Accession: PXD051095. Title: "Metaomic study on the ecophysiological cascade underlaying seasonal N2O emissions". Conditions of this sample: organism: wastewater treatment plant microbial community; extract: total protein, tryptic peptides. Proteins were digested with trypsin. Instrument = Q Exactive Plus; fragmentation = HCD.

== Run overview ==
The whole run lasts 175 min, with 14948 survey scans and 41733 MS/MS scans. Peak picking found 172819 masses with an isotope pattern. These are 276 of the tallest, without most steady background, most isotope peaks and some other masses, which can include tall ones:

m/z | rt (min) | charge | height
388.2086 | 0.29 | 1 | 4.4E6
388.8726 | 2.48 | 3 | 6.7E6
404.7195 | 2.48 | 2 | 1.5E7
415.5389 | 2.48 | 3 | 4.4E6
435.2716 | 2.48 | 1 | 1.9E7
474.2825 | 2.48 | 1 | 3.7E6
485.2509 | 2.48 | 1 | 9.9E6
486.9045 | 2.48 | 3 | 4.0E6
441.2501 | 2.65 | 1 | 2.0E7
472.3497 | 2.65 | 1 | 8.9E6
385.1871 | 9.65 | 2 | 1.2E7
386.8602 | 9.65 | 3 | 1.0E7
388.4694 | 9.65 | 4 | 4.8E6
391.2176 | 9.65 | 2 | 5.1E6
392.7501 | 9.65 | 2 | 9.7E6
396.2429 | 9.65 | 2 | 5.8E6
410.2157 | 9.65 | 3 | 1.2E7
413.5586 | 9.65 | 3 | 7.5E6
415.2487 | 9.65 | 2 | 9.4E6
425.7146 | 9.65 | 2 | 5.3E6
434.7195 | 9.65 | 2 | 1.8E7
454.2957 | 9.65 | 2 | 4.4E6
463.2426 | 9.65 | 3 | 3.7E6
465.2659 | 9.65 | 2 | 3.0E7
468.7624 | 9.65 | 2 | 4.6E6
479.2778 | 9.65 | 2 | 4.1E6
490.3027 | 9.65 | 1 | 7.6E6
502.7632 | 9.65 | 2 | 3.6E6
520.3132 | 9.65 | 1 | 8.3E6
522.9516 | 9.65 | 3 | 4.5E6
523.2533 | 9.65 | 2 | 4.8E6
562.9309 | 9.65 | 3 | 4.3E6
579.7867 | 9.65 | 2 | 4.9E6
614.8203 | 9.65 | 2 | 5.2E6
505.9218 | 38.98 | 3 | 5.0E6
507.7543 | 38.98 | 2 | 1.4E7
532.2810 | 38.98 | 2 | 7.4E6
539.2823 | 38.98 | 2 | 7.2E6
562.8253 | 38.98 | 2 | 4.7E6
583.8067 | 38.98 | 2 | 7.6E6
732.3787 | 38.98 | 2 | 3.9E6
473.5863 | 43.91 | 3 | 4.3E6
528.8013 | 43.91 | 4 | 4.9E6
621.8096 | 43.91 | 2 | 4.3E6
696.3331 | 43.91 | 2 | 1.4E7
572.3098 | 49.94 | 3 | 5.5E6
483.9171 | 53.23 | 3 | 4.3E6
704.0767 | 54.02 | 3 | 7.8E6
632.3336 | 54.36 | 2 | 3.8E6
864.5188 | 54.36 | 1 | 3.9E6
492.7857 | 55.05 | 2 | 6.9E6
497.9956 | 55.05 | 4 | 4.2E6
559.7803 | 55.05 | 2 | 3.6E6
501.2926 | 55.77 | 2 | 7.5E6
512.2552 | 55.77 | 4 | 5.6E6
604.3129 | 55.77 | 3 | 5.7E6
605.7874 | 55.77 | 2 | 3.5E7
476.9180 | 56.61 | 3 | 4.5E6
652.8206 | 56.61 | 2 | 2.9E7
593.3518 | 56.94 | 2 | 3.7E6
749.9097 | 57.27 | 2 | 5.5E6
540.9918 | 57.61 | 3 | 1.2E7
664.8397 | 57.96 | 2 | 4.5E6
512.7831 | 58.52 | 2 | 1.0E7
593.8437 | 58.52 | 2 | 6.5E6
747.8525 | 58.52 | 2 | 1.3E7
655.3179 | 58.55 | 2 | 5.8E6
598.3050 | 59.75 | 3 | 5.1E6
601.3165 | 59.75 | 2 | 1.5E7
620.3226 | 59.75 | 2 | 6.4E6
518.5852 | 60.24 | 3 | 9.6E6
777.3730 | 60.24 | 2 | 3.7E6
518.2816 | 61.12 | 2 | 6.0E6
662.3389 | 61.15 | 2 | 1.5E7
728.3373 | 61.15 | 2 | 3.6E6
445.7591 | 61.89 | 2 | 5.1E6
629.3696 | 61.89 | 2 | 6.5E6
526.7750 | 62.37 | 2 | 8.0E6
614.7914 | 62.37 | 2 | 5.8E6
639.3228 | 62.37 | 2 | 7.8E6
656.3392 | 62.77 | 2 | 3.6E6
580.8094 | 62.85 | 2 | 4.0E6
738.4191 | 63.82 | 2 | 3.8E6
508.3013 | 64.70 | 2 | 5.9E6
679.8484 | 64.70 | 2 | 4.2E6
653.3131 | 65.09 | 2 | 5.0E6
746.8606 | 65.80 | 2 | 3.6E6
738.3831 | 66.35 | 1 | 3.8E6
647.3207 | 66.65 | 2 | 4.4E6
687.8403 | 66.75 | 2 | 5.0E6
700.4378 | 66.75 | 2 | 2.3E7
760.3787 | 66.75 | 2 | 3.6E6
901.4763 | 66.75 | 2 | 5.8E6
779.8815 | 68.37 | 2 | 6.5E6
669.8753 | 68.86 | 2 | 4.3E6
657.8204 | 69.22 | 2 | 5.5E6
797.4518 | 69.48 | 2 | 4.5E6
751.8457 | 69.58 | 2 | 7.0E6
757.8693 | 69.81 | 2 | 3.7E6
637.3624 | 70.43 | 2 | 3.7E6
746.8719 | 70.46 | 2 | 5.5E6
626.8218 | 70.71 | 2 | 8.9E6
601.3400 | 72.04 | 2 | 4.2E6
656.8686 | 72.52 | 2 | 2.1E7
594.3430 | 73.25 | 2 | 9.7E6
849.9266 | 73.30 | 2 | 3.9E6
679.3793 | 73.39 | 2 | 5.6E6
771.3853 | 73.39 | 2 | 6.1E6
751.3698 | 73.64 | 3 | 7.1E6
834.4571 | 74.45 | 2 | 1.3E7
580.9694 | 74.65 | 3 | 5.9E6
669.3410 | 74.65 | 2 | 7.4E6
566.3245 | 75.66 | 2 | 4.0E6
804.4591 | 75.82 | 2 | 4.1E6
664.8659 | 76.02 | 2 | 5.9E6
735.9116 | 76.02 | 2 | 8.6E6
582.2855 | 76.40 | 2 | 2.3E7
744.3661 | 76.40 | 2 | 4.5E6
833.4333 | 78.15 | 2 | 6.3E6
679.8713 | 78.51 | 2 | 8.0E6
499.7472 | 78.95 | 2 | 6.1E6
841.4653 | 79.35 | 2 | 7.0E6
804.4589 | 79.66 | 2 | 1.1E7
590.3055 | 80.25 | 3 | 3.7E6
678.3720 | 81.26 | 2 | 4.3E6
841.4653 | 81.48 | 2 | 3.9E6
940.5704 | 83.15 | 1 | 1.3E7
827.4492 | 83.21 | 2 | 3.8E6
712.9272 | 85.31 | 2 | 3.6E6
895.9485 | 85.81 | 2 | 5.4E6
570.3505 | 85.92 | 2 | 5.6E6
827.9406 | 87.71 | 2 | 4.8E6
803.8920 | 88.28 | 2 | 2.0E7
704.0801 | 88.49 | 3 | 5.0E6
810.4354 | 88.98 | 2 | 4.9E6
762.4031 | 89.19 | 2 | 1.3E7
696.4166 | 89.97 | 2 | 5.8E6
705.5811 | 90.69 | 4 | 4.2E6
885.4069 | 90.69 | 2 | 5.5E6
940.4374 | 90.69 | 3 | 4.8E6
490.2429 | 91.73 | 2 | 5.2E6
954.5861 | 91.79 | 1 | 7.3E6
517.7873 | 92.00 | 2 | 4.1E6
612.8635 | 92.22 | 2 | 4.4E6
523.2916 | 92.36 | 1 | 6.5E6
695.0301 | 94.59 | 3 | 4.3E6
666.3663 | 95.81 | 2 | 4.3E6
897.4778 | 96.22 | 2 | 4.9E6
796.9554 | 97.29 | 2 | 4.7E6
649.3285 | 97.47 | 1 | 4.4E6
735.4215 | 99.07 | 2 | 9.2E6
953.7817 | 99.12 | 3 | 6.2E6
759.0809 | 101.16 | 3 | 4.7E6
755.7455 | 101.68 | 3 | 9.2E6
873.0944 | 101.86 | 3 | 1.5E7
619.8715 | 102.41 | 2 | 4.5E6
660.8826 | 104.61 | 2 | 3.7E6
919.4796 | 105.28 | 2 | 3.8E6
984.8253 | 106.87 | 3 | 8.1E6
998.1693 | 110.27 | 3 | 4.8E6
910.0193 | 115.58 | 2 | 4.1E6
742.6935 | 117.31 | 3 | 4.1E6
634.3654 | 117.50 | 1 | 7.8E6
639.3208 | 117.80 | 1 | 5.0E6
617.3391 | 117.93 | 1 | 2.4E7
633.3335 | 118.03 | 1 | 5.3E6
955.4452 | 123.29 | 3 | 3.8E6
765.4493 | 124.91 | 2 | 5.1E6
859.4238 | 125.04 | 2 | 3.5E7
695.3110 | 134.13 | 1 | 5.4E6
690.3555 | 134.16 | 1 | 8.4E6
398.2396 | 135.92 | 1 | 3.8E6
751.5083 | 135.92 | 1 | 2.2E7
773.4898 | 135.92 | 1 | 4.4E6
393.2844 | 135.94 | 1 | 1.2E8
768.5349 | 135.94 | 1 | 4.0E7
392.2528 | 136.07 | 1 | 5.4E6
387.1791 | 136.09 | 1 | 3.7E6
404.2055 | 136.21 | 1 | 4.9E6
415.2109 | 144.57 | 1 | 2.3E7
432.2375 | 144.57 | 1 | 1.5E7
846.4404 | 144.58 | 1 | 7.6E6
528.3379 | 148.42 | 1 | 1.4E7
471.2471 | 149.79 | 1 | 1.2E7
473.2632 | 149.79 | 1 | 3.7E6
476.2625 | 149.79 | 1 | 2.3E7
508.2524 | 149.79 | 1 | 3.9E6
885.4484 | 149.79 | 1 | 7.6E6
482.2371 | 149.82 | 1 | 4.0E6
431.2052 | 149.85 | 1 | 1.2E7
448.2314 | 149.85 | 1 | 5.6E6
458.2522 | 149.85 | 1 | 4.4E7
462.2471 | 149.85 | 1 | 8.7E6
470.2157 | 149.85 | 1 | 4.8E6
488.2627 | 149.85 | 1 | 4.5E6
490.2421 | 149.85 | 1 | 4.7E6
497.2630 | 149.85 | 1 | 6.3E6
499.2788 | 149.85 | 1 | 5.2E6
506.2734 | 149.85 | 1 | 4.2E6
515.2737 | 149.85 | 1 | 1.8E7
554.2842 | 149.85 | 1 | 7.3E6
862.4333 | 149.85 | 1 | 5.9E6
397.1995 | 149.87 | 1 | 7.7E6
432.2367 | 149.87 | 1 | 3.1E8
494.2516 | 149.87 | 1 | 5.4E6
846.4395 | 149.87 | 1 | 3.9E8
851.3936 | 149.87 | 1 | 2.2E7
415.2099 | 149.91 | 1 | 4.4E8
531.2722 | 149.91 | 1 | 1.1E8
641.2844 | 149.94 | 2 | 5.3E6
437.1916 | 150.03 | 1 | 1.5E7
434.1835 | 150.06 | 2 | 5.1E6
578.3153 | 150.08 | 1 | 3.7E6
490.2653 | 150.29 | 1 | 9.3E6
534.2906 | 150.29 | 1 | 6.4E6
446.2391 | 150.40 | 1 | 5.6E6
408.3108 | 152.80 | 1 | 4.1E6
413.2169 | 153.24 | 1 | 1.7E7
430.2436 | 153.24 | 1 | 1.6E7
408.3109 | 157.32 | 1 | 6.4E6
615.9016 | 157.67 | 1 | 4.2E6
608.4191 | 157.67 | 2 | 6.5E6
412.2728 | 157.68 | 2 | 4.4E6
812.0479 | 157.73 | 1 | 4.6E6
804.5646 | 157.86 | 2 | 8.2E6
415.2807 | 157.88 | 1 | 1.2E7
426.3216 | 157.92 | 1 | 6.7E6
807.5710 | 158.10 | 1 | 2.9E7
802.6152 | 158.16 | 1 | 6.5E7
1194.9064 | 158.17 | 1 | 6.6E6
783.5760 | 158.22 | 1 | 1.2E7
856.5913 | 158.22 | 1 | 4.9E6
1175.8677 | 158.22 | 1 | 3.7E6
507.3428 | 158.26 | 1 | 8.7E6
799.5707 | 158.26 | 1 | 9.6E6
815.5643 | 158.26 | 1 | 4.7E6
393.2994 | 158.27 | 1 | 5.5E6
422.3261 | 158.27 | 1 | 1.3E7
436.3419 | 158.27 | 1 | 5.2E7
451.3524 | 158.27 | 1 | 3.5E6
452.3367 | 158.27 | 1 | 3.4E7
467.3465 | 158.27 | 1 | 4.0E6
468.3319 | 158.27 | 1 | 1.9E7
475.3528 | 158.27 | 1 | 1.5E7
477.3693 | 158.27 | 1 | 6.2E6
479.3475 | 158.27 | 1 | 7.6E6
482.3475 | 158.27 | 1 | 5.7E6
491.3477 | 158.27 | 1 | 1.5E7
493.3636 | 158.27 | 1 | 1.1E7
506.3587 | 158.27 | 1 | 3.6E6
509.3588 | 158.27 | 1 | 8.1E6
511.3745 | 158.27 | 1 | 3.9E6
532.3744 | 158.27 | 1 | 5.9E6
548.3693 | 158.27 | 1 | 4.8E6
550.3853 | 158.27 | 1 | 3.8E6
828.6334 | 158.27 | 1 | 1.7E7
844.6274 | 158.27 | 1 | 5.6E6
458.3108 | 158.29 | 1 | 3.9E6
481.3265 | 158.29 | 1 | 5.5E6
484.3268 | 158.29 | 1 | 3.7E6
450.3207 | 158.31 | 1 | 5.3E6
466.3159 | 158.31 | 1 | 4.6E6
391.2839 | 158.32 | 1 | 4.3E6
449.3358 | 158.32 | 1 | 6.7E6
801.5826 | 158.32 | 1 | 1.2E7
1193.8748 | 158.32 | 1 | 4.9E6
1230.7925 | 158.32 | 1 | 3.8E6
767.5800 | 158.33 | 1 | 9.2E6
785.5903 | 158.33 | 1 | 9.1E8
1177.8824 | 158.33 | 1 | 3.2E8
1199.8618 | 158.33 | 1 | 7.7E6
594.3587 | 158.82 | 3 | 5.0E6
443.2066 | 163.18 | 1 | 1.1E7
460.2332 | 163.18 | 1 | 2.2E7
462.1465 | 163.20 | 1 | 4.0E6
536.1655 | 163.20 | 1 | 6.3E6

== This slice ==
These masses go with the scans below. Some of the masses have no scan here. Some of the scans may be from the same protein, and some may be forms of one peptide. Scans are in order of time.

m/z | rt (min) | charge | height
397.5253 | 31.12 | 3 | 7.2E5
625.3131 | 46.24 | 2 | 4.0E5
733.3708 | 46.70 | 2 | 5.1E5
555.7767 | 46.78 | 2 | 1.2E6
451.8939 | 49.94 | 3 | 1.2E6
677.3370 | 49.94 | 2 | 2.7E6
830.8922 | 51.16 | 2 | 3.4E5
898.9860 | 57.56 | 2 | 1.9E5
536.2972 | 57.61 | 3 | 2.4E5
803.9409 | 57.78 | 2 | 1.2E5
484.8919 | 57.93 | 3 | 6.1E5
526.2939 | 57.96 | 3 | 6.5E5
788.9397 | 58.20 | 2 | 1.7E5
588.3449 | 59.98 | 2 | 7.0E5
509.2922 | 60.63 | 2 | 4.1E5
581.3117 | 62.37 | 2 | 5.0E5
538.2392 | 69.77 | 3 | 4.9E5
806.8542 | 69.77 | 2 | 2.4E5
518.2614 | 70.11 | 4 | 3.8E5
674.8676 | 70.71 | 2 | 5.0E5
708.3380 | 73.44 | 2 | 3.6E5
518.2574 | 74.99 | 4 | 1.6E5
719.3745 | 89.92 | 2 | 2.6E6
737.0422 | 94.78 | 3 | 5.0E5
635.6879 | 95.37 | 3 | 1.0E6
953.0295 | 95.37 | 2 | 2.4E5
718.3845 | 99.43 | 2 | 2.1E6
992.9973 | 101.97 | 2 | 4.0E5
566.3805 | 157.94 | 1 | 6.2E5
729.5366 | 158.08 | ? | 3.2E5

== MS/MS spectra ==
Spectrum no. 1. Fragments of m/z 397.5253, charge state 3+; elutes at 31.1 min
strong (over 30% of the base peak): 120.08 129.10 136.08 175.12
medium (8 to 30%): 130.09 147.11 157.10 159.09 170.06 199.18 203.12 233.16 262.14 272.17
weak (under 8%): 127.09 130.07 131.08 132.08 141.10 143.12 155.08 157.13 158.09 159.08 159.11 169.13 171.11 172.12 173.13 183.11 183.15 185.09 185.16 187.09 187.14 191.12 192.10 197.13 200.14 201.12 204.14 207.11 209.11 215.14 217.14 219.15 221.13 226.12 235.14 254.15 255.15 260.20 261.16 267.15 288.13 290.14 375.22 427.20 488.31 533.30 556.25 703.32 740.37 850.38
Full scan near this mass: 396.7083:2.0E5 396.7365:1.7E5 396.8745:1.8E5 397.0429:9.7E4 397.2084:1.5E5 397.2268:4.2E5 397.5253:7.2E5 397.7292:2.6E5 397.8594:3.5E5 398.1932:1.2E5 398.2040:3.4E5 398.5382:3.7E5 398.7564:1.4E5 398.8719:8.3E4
Fragment ions:
mz,ion
120.08,imm. F
157.10,a(2)
158.09,y(1)-NH3
175.12,y(1)
185.09,b(2)
254.15,int PGV
290.14,y(2)
427.20,y(3)
556.25,y(4)
703.32,y(5)
850.38,y(6)
Match: SPGVFFEHDR
Probability: 0.99
Competing matches: none in contention
Source protein: DNA-directed RNA polymerase subunit beta (rpoB, A0A286AGB9, Nitrosomonas ureae)

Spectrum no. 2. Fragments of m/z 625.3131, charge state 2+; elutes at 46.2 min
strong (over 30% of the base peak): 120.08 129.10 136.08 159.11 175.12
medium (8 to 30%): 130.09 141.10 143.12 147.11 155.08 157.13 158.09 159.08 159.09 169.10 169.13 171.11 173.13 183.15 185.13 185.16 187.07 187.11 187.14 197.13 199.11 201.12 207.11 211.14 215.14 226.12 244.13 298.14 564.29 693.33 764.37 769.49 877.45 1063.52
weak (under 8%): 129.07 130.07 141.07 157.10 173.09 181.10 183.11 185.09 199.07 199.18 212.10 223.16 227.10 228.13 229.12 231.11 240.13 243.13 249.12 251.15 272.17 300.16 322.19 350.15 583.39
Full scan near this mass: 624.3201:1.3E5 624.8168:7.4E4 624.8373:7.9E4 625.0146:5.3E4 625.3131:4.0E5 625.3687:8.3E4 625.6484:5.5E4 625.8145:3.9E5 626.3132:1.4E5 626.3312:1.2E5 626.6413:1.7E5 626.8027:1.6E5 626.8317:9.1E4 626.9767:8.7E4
Fragment ions:
mz,ion
120.08,imm. F
158.09,y(1)-NH3
159.11,a(2)
169.10,b(2)-H2O
175.12,y(1)
187.11,b(2)
226.12,b(3)-H2O
244.13,b(3)
300.16,int GEL
322.19,y(2)
564.29,y(4)
693.33,y(5)
764.37,y(6)
877.45,y(7)
1063.52,y(9)
Match: SVGELAENQFR
Probability: 0.99
Competing matches: none in contention
Source protein: DNA-directed RNA polymerase subunit beta (rpoB, A0A286AGB9, Nitrosomonas ureae)

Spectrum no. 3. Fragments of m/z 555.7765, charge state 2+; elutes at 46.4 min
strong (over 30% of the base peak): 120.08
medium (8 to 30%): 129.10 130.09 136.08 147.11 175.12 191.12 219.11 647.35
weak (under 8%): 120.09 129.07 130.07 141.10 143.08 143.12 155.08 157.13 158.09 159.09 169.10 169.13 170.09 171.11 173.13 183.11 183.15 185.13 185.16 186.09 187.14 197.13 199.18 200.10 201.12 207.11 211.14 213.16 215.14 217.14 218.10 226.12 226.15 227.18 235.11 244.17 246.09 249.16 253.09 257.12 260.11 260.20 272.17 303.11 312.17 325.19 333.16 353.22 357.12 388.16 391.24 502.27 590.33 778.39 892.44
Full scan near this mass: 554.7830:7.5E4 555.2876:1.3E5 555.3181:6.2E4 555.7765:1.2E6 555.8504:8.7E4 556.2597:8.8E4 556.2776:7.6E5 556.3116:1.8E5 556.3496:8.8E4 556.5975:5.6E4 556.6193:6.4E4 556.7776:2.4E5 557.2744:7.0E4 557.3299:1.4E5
Fragment ions:
mz,ion
120.08,imm. F
129.07,int GA
129.10,y(1)-H2O
130.09,y(1)-NH3
147.11,y(1)
158.09,int AN-CO
186.09,int AN
191.12,a(2)
200.10,int AQ
218.10,int NM-CO
219.11,b(2)
246.09,int NM
257.12,int GAQ
260.11,int QM
260.20,y(2)
303.11,int NMG
333.16,b(3)
388.16,int MGAQ
391.24,y(3)
502.27,y(4)-NH3
590.33,y(5)
647.35,y(6)
778.39,y(7)
892.44,y(8)
Match: FANMGAQMLK
Probability: 0.99
Competing matches: none in contention
Source protein: Chaperonin GroEL (groL, A0ABX1TY80, Candidatus Accumulibacter)

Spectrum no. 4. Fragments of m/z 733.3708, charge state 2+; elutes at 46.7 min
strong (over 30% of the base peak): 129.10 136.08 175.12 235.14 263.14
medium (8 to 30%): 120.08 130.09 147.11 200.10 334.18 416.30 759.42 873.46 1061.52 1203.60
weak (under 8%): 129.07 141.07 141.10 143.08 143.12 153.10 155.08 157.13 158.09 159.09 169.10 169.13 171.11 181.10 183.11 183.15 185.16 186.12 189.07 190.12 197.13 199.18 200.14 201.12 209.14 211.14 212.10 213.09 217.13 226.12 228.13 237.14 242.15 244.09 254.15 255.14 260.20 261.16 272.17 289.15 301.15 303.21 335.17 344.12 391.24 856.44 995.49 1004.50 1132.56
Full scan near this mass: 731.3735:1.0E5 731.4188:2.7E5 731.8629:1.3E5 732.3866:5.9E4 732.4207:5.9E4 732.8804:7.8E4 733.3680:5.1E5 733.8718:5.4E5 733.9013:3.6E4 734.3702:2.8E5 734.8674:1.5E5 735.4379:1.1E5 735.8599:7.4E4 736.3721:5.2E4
Fragment ions:
mz,ion
129.07,int AG
136.08,imm. Y
143.08,int AA
143.12,int VA-CO
158.09,y(1)-NH3
171.11,int VA
175.12,y(1)
189.07,int GM
200.10,int AAG
212.10,int NP
235.14,a(2)
242.15,int VAA
263.14,b(2)
303.21,y(2)
334.18,b(3)
344.12,int PMD
416.30,y(3)
759.42,y(6)
856.44,y(7)-NH3
873.46,y(7)
1004.50,y(8)
1061.52,y(9)
1132.56,y(10)
1203.60,y(11)
Match: YVAAGMNPMDLKR
Probability: 0.99
Competing matches: none in contention
Source protein: a variant or close relative of Chaperonin GroEL (groL, A0ABX1TY80, Candidatus Accumulibacter)

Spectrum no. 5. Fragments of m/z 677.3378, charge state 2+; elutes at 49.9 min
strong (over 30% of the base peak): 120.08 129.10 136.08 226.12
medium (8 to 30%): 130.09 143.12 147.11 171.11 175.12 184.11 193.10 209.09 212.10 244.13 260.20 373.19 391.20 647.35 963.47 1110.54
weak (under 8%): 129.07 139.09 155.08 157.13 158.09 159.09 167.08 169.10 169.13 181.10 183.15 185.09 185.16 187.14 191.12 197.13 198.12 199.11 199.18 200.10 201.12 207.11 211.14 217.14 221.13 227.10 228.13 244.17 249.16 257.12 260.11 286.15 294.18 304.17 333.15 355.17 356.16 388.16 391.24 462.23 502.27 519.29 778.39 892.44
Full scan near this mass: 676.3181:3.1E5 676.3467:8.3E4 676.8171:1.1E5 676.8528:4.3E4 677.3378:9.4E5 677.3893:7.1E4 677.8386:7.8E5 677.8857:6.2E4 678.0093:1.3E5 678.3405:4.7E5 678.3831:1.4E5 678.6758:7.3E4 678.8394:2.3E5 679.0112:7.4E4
Relative to scan 3, the neutral mass is about 243.12 Da heavier. Recurring here: that scan's y(1), y(2), y(3), y(6), y(7) and y(8). Moved by the same mass: scan 3's b(2) to 462.23 (b(4) here).
Fragment ions:
mz,ion
120.08,imm. F
129.10,y(1)-H2O
130.09,y(1)-NH3
147.11,y(1)
226.12,b(2)-H2O
227.10,b(2)-NH3
244.13,b(2)
257.12,int GAQ
260.11,int MGA
260.20,y(2)
333.15,int FAN
373.19,b(3)-H2O
388.16,int MGAQ
391.20,b(3)
391.24,y(3)
462.23,b(4)
502.27,y(4)-NH3
519.29,y(4)
647.35,y(6)
778.39,y(7)
892.44,y(8)
963.47,y(9)
1110.54,y(10)
Match: DKFANMGAQMLK
Probability: 0.99
Competing matches: none in contention
Source protein: Chaperonin GroEL (groL, A0ABX1TY80, Candidatus Accumulibacter)

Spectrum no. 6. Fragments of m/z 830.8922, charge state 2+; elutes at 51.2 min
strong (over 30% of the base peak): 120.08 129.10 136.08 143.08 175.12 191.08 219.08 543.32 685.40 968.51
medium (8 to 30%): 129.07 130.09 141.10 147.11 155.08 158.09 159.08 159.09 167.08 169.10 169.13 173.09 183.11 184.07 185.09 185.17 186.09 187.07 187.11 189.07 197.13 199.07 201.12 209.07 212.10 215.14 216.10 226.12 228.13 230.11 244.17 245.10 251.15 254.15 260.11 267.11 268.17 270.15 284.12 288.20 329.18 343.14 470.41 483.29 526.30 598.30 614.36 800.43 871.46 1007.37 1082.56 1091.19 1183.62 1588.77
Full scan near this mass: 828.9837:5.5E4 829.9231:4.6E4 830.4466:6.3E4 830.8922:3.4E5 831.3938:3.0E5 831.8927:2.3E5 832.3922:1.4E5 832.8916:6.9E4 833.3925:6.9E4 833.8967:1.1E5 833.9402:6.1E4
Fragment ions:
mz,ion
158.09,y(1)-NH3
175.12,y(1)
191.08,a(2)
212.10,int GAT-H2O
219.08,b(2)
226.12,int APG
230.11,int GAT
260.11,int MGA
284.12,int PAD
288.20,y(2)
526.30,y(5)-NH3
543.32,y(5)
614.36,y(6)
685.40,y(7)
800.43,y(8)
871.46,y(9)
968.51,y(10)
1082.56,y(11)
Match: SMMGATNPADAAPGTIR
Probability: 0.99
Competing matches: none in contention
Source protein: Nucleoside diphosphate kinase (ndk, R4Z4A4, Candidatus Neomicrothrix)

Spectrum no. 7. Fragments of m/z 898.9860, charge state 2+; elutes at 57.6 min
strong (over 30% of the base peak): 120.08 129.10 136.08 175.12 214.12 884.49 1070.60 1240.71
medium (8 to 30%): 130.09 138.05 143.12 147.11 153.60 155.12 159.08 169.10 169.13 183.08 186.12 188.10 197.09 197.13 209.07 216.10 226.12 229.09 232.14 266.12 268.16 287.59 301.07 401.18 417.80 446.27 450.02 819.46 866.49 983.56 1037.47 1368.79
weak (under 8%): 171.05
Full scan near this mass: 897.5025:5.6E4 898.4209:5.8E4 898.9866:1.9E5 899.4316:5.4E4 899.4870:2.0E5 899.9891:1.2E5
Fragment ions:
mz,ion
159.08,int TG
169.13,int VP-CO
175.12,y(1)
186.12,a(2)
188.10,int NT-CO
197.09,b(2)-NH3
197.13,int VP
214.12,b(2)
216.10,int NT
229.09,int NN
232.14,y(2)
446.27,y(4)
866.49,y(9)-H2O
884.49,y(9)
983.56,y(10)
1070.60,y(11)
1240.71,y(13)
1368.79,y(15)
Match: VNNTGAGISVPVGNATIGR
Probability: 0.99
Competing matches: none in contention
Source protein: ATP synthase subunit beta (atpD, A0A5S4ENN3, Candidatus Accumulibacter)

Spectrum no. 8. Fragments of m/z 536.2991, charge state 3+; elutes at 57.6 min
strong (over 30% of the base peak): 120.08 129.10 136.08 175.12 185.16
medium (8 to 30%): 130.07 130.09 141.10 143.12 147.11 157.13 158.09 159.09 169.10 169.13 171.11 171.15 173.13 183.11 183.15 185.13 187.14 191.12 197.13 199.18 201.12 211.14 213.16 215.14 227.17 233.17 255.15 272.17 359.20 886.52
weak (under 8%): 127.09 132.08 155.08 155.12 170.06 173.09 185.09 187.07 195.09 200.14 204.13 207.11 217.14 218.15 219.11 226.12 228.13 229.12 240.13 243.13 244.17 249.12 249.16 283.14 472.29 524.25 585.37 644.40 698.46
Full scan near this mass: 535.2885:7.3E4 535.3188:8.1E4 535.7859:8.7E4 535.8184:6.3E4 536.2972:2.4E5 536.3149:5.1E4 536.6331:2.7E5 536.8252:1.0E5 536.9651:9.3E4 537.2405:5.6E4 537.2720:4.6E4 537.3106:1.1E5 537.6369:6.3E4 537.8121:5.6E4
Fragment ions:
mz,ion
158.09,y(1)-NH3
175.12,y(1)
185.16,a(2)
213.16,b(2)
228.13,y(4)-NH3(2+)
255.15,y(2)-NH3
272.17,y(2)
359.20,y(3)
472.29,y(4)
585.37,y(5)
886.52,y(8)
Match: VLGGEGAHGMLILSPR
Probability: 0.99
Competing matches: none in contention
Source protein: a variant or close relative of phosphoserine transaminase (ACCUM_1143, A0A5S4FCJ7, Candidatus Accumulibacter)

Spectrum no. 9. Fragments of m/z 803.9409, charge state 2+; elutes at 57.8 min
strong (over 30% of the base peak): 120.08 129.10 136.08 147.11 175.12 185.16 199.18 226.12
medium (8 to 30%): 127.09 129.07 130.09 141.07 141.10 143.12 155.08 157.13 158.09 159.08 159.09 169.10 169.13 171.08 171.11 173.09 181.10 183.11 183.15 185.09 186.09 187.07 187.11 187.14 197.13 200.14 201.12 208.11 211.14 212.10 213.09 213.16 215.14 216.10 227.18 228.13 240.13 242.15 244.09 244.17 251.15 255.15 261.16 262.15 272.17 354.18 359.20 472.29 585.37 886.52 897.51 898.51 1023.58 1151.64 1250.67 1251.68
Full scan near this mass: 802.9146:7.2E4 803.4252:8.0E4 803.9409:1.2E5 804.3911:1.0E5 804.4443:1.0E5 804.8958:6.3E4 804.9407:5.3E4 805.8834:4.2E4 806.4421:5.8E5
Same neutral mass as scan 8, in a different charge state and at about the same time. The peaks in common include scan 8's b(2), y(1), y(2), y(3), y(4), y(5) and y(8).
Fragment ions:
mz,ion
158.09,y(1)-NH3
175.12,y(1)
185.16,a(2)
213.16,b(2)
228.13,int LGG
244.09,int GGE
255.15,y(2)-NH3
272.17,y(2)
359.20,y(3)
472.29,y(4)
585.37,y(5)
886.52,y(8)
1023.58,y(9)
1151.64,y(11)
Match: VLGGEGAHGMLILSPR
Probability: 0.99
Competing matches: none in contention
Source protein: a variant or close relative of phosphoserine transaminase (ACCUM_1143, A0A5S4FCJ7, Candidatus Accumulibacter)

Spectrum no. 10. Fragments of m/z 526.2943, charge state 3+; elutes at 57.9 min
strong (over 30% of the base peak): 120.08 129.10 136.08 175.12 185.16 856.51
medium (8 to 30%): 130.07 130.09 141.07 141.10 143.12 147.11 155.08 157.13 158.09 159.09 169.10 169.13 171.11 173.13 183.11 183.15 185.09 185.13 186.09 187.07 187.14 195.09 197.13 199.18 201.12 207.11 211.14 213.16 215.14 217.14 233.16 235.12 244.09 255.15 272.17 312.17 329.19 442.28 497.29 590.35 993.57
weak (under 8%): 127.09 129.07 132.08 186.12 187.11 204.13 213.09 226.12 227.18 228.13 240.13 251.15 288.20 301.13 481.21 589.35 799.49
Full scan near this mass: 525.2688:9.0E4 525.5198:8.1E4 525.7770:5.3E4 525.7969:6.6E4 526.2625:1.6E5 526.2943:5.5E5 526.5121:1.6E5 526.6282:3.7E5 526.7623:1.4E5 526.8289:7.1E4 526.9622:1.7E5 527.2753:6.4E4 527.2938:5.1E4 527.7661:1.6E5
Fragment ions:
mz,ion
158.09,y(1)-NH3
175.12,y(1)
185.16,a(2)
213.16,b(2)
228.13,int LGG
244.09,int GGE
255.15,y(2)-NH3
272.17,y(2)
312.17,y(3)-NH3
329.19,y(3)
442.28,y(4)
497.29,y(9)(2+)
799.49,y(7)
856.51,y(8)
993.57,y(9)
Match: VLGGEGAHGMLILGPR
Probability: 0.99
Competing matches: none in contention
Source protein: phosphoserine transaminase (ACCUM_1143, A0A5S4FCJ7, Candidatus Accumulibacter)

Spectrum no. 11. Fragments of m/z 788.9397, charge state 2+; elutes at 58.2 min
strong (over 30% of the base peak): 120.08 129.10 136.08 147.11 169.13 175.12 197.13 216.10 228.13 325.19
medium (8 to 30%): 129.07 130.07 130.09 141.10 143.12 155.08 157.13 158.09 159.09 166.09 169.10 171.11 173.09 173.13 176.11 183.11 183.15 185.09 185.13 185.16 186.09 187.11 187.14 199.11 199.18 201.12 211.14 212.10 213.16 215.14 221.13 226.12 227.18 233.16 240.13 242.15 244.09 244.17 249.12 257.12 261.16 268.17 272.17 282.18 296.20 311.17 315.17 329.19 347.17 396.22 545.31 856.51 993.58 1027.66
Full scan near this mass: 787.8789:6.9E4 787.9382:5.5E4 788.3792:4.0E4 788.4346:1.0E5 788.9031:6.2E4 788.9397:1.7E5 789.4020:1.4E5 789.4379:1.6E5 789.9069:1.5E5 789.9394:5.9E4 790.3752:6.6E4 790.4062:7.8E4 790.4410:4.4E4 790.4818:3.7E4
The same neutral mass as scan 10, in a different charge state and at about the same time. The peaks in common include scan 10's b(2), y(1), y(2), y(3) and y(8).
Fragment ions:
mz,ion
158.09,y(1)-NH3
175.12,y(1)
185.16,a(2)
213.16,b(2)
272.17,y(2)
329.19,y(3)
856.51,y(8)
Match: VLGGEGAHGMLILGPR
Probability: 0.90
Competing matches: none in contention
Source protein: phosphoserine transaminase (ACCUM_1143, A0A5S4FCJ7, Candidatus Accumulibacter)

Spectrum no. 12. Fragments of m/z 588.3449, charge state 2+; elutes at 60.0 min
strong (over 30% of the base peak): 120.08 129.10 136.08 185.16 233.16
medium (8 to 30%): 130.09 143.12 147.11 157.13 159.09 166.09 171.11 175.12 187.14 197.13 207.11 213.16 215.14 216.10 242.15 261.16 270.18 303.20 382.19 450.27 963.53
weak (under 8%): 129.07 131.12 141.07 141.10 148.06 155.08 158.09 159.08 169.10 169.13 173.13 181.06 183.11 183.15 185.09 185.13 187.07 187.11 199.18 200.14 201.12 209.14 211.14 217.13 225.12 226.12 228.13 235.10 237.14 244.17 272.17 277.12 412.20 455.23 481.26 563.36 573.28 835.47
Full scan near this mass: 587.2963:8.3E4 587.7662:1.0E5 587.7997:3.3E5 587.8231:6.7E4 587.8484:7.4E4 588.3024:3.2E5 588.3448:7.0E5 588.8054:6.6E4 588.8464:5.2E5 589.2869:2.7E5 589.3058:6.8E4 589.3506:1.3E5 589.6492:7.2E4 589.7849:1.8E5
Fragment ions:
mz,ion
120.08,imm. F
129.10,y(1)-H2O
130.09,y(1)-NH3
147.11,y(1)
185.16,a(2)
213.16,b(2)
242.15,int LGA
270.18,b(3)
303.20,y(3)
450.27,y(4)
563.36,y(5)
835.47,y(8)
963.53,y(10)
Match: VLGAGNTLFGVK
Probability: 0.99
Competing matches: none in contention
Source protein: Pyrophosphate--fructose 6-phosphate 1-phosphotransferase (pfp, A0A080LTU9, Candidatus Accumulibacter)

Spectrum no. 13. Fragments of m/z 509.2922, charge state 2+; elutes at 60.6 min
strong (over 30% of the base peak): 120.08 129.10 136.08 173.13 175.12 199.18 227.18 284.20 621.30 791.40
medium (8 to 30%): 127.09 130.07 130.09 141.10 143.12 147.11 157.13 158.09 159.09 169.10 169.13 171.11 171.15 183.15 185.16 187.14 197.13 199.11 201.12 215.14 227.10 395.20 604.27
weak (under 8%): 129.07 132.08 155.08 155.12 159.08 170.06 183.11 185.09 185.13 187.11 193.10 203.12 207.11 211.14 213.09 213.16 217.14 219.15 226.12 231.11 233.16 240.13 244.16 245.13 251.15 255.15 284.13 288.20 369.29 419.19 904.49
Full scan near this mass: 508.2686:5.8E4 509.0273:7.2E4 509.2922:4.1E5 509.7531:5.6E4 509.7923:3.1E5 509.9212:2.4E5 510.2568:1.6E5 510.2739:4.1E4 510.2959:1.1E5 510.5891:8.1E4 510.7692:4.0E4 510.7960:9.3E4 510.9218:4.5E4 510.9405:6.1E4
Fragment ions:
mz,ion
136.08,imm. Y
143.12,int LG-CO
158.09,y(1)-NH3
171.11,int LG
175.12,y(1)
183.15,int LP-CO
199.11,int PE-CO
199.18,a(2)
211.14,int LP
227.10,int PE
227.18,b(2)
284.13,int PEG
284.20,b(3)
395.20,y(3)
604.27,y(5)-NH3
621.30,y(5)
791.40,y(7)
904.49,y(8)
Match: ILGLPEGYR
Probability: 0.99
Competing matches: none in contention
Source protein: phosphoserine transaminase (ACCUM_1143, A0A5S4FCJ7, Candidatus Accumulibacter)

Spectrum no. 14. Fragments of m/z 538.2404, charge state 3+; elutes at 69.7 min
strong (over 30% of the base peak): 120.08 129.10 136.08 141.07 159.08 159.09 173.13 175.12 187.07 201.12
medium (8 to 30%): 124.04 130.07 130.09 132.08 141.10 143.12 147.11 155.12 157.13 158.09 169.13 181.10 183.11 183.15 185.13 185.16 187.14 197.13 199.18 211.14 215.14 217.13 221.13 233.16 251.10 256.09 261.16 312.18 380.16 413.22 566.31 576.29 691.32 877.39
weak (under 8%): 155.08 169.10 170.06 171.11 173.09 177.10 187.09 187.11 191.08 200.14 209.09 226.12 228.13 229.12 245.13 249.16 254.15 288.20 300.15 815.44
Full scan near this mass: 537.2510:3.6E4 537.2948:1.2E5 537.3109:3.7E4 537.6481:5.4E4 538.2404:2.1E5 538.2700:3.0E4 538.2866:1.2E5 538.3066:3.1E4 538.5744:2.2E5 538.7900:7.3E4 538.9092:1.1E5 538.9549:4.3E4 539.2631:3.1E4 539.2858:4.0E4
Fragment ions:
mz,ion
136.08,imm. Y
158.09,y(1)-NH3
159.08,a(2)
159.09,imm. W
175.12,y(1)
187.07,b(2)
256.09,b(3)-H2O
300.15,int LAD
312.18,y(2)
413.22,y(3)
576.29,y(4)
691.32,y(5)
877.39,y(6)
Match: GESLADYWDYTHR
Probability: 0.99
Competing matches: none in contention
Source protein: Adenosylhomocysteinase (ahcY, A0A6A7RQ11, Candidatus Accumulibacter)

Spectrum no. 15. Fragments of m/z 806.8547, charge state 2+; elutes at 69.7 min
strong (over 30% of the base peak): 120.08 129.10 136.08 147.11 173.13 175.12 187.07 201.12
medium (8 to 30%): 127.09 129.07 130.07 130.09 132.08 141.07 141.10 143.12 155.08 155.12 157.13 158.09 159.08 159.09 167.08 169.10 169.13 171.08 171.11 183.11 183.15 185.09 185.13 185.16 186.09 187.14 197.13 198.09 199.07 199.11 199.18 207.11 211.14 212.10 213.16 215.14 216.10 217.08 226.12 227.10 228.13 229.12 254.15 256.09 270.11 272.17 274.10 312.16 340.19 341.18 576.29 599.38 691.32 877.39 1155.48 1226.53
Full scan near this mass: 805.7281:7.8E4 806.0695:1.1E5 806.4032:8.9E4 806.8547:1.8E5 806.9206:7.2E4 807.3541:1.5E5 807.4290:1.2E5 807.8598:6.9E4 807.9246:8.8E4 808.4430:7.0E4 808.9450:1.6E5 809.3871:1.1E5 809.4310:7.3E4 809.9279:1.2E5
Same neutral mass as scan 14, in a different charge state and at about the same time. Shared peaks include scan 14's b(2), y(1), y(4), y(5) and y(6).
Fragment ions:
mz,ion
136.08,imm. Y
158.09,y(1)-NH3
159.08,a(2)
159.09,imm. W
175.12,y(1)
187.07,b(2)
256.09,b(3)-H2O
274.10,b(3)
576.29,y(4)
691.32,y(5)
877.39,y(6)
1155.48,y(8)
1226.53,y(9)
Match: GESLADYWDYTHR
Probability: 0.99
Competing matches: none in contention
Source protein: Adenosylhomocysteinase (ahcY, A0A6A7RQ11, Candidatus Accumulibacter)

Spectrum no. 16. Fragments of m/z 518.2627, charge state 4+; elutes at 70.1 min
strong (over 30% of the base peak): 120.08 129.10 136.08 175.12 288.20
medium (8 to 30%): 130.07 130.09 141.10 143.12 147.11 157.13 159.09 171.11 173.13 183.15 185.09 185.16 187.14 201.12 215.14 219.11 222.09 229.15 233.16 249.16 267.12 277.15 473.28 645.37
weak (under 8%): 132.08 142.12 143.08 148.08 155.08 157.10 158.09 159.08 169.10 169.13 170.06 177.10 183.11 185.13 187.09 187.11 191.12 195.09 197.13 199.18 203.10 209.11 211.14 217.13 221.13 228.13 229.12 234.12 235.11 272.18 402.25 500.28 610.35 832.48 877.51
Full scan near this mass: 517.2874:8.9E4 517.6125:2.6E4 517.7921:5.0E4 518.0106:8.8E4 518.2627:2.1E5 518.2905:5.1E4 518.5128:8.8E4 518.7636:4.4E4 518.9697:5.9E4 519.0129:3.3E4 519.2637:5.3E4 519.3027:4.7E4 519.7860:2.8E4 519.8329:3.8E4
Fragment ions:
mz,ion
120.08,imm. F
136.08,imm. Y
158.09,y(1)-NH3
175.12,y(1)
228.13,int GGL
267.12,a(2)
288.20,y(2)
402.25,y(4)
473.28,y(5)
610.35,y(6)
877.51,y(9)
Match: MYTLGHDFMPPGIHAGGLR
Probability: 0.60
Competing matches: APTFNELFFPNFGNANLR selected as M+1 0.10
More than one sequence is compatible with the scan.
Source protein: Tryptophan synthase beta chain (trpB_1, A0A080M5R6, Candidatus Accumulibacter), if the peptide is right

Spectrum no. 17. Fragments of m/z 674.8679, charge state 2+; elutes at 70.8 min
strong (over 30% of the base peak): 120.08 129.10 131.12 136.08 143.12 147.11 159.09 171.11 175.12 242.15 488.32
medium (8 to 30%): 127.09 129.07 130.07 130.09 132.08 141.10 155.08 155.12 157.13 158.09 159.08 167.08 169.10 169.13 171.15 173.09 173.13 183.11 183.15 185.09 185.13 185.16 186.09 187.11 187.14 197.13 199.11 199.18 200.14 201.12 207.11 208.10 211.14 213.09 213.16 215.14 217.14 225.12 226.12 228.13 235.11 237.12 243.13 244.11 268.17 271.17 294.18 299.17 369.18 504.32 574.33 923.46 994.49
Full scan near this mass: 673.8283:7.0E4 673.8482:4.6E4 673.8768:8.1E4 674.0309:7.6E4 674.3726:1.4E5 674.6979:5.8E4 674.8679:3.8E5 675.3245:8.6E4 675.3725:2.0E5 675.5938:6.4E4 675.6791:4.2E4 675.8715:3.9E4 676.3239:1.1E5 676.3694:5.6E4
Fragment ions:
mz,ion
136.08,imm. Y
143.12,a(2)
158.09,y(1)-NH3
171.11,b(2)
175.12,y(1)
228.13,int IGG
242.15,b(3)
299.17,int AIGG
574.33,y(6)
923.46,y(9)
994.49,y(10)
Match: GLALAYADAIGGTR
Probability: 0.90
Competing matches: none in contention
Source protein: Ketol-acid reductoisomerase (NADP(+)) (ilvC, R4Z453, Candidatus Neomicrothrix)

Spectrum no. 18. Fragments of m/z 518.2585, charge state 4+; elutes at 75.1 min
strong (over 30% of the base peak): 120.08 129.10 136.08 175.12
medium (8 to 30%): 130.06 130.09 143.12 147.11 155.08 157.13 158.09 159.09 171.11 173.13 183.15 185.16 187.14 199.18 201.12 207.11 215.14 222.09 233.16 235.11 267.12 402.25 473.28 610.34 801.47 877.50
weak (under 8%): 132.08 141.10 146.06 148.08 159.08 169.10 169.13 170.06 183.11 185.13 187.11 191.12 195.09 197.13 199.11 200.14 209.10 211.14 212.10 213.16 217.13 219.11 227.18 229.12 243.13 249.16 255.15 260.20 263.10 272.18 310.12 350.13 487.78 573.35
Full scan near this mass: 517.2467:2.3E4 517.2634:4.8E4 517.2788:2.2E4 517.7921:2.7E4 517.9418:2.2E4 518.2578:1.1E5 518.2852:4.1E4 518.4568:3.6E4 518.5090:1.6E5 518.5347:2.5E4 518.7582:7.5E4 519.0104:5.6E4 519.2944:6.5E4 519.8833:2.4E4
Fragment ions:
mz,ion
120.08,imm. F
136.08,imm. Y
158.09,y(1)-NH3
175.12,y(1)
267.12,a(2)
310.12,int GHD
402.25,y(4)
473.28,y(5)
487.78,y(10)(2+)
610.34,y(6)
877.50,y(9)
Match: MYTLGHDFMPPGIHAGGLR
Probability: 0.90
Competing matches: none in contention
Source protein: Tryptophan synthase beta chain (trpB_1, A0A080M5R6, Candidatus Accumulibacter)

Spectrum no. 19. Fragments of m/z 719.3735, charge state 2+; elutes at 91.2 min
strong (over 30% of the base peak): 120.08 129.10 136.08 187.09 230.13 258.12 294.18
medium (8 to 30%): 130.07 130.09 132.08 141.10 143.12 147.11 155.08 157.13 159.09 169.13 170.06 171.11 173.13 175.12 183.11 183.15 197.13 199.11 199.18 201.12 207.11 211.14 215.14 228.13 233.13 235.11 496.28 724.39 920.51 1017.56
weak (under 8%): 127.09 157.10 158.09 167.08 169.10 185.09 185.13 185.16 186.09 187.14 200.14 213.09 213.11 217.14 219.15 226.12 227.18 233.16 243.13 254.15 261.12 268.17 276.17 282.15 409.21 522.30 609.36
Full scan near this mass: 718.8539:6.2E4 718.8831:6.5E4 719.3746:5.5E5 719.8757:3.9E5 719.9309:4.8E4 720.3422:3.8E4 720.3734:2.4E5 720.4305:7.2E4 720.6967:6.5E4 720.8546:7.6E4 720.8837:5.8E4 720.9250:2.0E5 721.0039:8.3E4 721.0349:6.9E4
Fragment ions:
mz,ion
120.08,imm. F
129.10,y(1)-H2O
130.09,y(1)-NH3
136.08,imm. Y
147.11,y(1)
159.09,imm. W
171.11,int PT-CO
173.13,int TV-CO
183.11,int TV-H2O
199.11,int PT
201.12,int TV
230.13,a(2)
233.13,int YP-CO
258.12,b(2)
261.12,int YP
276.17,y(2)-H2O
294.18,y(2)
409.21,y(3)
496.28,int PPTTV
522.30,y(4)
609.36,int PPTTVI
920.51,y(8)
1017.56,y(9)
Match: AWYPPTTVIDFK
Probability: 0.99
Competing matches: none in contention
Source protein: EfeO-type cupredoxin-like domain-containing protein (NIDE0675, D8PB36, Nitrospira defluvii)

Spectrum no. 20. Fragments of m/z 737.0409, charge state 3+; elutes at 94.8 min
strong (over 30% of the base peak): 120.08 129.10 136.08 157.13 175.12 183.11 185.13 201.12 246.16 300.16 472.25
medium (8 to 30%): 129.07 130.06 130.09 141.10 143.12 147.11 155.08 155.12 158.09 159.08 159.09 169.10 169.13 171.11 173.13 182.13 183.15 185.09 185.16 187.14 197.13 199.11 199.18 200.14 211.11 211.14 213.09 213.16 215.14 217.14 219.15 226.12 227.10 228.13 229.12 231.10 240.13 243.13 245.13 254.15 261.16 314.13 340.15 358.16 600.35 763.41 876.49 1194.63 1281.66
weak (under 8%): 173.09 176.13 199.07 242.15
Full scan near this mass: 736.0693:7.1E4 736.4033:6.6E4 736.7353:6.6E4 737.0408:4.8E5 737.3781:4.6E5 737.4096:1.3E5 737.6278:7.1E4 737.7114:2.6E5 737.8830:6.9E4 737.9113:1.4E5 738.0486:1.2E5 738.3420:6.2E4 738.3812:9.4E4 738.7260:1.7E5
Fragment ions:
mz,ion
120.08,imm. F
136.08,imm. Y
157.13,a(2)
158.09,y(1)-NH3
159.08,int SA
175.12,y(1)
185.13,b(2)
199.11,int PE-CO
201.12,int DL-CO
215.14,int LE-CO
227.10,int PE
229.12,int DL
243.13,int LE
246.16,y(2)
261.16,int FL
300.16,b(3)
340.15,int DLE-H2O
358.16,int DLE
472.25,y(4)
600.35,y(5)
763.41,y(6)
876.49,y(7)
1194.63,y(11)
1281.66,y(12)
Match: IADLESAIDSGGGFLYKPEAR
Probability: 0.99
Competing matches: none in contention
Source protein: Cytochrome bc1 complex Rieske iron-sulfur subunit (BN381_450009, R4Z1U6, Candidatus Neomicrothrix)

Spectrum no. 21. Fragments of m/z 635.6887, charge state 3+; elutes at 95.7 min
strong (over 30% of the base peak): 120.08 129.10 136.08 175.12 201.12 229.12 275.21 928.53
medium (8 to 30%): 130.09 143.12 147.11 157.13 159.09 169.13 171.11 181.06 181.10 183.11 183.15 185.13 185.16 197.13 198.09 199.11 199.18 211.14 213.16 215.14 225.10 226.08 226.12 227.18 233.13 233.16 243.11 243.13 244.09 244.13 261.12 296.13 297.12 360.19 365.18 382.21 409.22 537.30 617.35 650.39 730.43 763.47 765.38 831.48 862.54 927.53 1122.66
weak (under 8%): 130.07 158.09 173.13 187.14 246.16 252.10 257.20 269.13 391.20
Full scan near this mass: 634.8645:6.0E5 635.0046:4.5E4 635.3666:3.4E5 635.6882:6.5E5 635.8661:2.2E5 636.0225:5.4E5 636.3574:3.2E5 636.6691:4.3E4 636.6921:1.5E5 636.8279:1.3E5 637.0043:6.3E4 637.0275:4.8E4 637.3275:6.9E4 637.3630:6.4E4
Fragment ions:
mz,ion
120.08,imm. F
129.10,y(1)-H2O
130.09,y(1)-NH3
136.08,imm. Y
147.11,y(1)
225.10,b(2)-H2O
226.08,b(2)-NH3
243.11,b(2)
257.20,y(2)-H2O
275.21,y(2)
296.13,b(3)-H2O
297.12,b(3)-NH3
360.19,int PYV
391.20,int FDK
409.22,b(4)-H2O
537.30,y(4)
650.39,y(5)
763.47,y(6)
765.38,b(7)-H2O
862.54,y(7)
1122.66,y(9)
Match: QNAILENPYVLIFDKK
Probability: 0.99
Competing matches: none in contention
Source protein: Chaperonin GroEL (groL, A0ABX1TY80, Candidatus Accumulibacter)

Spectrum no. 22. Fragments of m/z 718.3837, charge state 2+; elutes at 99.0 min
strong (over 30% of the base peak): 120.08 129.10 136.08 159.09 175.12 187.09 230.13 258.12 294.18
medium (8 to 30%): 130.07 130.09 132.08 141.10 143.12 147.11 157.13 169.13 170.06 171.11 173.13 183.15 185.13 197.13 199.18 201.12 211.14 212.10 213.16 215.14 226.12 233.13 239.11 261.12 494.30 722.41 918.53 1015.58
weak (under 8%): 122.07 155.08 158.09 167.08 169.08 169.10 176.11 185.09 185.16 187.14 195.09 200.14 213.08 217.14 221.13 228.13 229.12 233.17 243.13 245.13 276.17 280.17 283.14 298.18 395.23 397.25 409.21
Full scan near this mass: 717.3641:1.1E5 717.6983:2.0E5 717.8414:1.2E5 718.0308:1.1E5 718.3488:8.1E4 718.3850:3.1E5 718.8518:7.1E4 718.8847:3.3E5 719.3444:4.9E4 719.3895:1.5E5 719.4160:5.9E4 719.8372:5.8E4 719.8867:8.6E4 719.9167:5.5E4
Fragment ions:
mz,ion
120.08,imm. F
129.10,y(1)-H2O
130.09,y(1)-NH3
136.08,imm. Y
147.11,y(1)
159.09,imm. W
169.13,int PV-CO
173.13,int VT-CO
185.16,int VI-CO
197.13,int PV
201.12,int VT
213.16,int VI
229.12,int ID
230.13,a(2)
233.13,int YP-CO
258.12,b(2)
261.12,int YP
276.17,y(2)-H2O
280.17,int PVT-H2O
294.18,y(2)
298.18,int PVT
395.23,int PPVT
397.25,int PVTV
409.21,y(3)
494.30,int PPVTV
722.41,y(6)
918.53,y(8)
1015.58,y(9)
Match: AWYPPVTVIDFK
Probability: 0.98
Competing matches: none in contention
Source protein: a variant or close relative of EfeO-type cupredoxin-like domain-containing protein (NIDE0675, D8PB36, Nitrospira defluvii)

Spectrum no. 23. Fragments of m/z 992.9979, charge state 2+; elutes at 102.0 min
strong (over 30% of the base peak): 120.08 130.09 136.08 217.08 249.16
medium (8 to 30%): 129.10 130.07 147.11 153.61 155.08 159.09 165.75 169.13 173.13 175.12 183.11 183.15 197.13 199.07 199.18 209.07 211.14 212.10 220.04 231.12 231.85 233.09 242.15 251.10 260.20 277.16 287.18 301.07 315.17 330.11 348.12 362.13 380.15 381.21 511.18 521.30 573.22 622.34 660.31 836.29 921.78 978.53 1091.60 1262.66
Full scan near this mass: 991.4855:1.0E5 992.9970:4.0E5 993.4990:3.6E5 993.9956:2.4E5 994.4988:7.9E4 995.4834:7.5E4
Fragment ions:
mz,ion
129.10,y(1)-H2O
130.09,y(1)-NH3
136.08,imm. Y
147.11,y(1)
249.16,a(2)
260.20,y(2)
277.16,b(2)
330.11,int SEM-H2O
348.12,int SEM
362.13,int YSE-H2O
380.15,int YSE
511.18,int YSEM
521.30,y(5)
622.34,y(6)
978.53,y(9)
1091.60,y(10)
1262.66,y(12)
Match: IYSEMVGNILQDTSSSLK
Probability: 0.90
Competing matches: none in contention
Source protein: Pyrophosphate--fructose 6-phosphate 1-phosphotransferase (pfp, A0A080LTU9, Candidatus Accumulibacter)

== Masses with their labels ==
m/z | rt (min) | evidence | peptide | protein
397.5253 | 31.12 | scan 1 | SPGVFFEHDR | rpoB
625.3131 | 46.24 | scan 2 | SVGELAENQFR | rpoB
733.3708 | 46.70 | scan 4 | YVAAGMNPMDLKR | a variant or close relative of groL
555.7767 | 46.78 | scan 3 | FANMGAQMLK | groL
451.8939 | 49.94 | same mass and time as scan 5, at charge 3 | DKFANMGAQMLK | groL
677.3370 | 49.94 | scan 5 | DKFANMGAQMLK | groL
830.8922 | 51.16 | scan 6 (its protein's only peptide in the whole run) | SMMGATNPADAAPGTIR | ndk (rests on one peptide)
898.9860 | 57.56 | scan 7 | VNNTGAGISVPVGNATIGR | atpD
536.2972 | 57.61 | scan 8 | VLGGEGAHGMLILSPR | a variant or close relative of phosphoserine transaminase (A0A5S4FCJ7)
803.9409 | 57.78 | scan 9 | VLGGEGAHGMLILSPR | a variant or close relative of phosphoserine transaminase (A0A5S4FCJ7)
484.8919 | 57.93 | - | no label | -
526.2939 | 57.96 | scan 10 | VLGGEGAHGMLILGPR | phosphoserine transaminase (A0A5S4FCJ7)
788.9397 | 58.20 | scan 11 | VLGGEGAHGMLILGPR | phosphoserine transaminase (A0A5S4FCJ7)
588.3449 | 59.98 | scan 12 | VLGAGNTLFGVK | pfp
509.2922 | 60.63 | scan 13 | ILGLPEGYR | phosphoserine transaminase (A0A5S4FCJ7)
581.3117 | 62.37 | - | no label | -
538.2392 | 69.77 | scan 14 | GESLADYWDYTHR | ahcY
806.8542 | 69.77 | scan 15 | GESLADYWDYTHR | ahcY
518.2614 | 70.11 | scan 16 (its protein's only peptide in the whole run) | MYTLGHDFMPPGIHAGGLR (uncertain) | Tryptophan synthase beta chain (A0A080M5R6), if the peptide is right (rests on one peptide)
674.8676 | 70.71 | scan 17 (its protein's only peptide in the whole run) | GLALAYADAIGGTR | ilvC (rests on one peptide)
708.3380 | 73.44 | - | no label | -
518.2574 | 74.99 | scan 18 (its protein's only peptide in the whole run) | MYTLGHDFMPPGIHAGGLR | Tryptophan synthase beta chain (A0A080M5R6) (rests on one peptide)
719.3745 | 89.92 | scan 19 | AWYPPTTVIDFK | EfeO-type cupredoxin-like domain-containing protein (D8PB36)
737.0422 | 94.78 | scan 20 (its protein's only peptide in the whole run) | IADLESAIDSGGGFLYKPEAR | Cytochrome bc1 complex Rieske iron-sulfur subunit (R4Z1U6) (rests on one peptide)
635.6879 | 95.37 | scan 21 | QNAILENPYVLIFDKK | groL
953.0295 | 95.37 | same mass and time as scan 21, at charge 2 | QNAILENPYVLIFDKK | groL
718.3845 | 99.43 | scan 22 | AWYPPVTVIDFK | a variant or close relative of EfeO-type cupredoxin-like domain-containing protein (D8PB36)
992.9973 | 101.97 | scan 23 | IYSEMVGNILQDTSSSLK | pfp
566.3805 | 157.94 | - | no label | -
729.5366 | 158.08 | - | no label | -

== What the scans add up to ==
- Scans 1 and 2: 2 peptides of DNA-directed RNA polymerase subunit beta (rpoB, A0A286AGB9, Nitrosomonas ureae). These scans cover residues 156-165 and 460-470 of its 1357 residues.
- Scans 3, 4, 5 and 21: 4 peptides of Chaperonin GroEL (groL, A0ABX1TY80, Candidatus Accumulibacter) or of its close relatives.
- Scans 8, 9, 10, 11 and 13: 3 peptides of phosphoserine transaminase (ACCUM_1143, A0A5S4FCJ7, Candidatus Accumulibacter) or of its close relatives.
- Scans 12 and 23: 2 peptides of Pyrophosphate--fructose 6-phosphate 1-phosphotransferase (pfp, A0A080LTU9, Candidatus Accumulibacter). These scans cover residues 112-123 and 243-260 of its 568 residues.
- Scans 19 and 22: 2 peptides of EfeO-type cupredoxin-like domain-containing protein (NIDE0675, D8PB36, Nitrospira defluvii) or of its close relatives.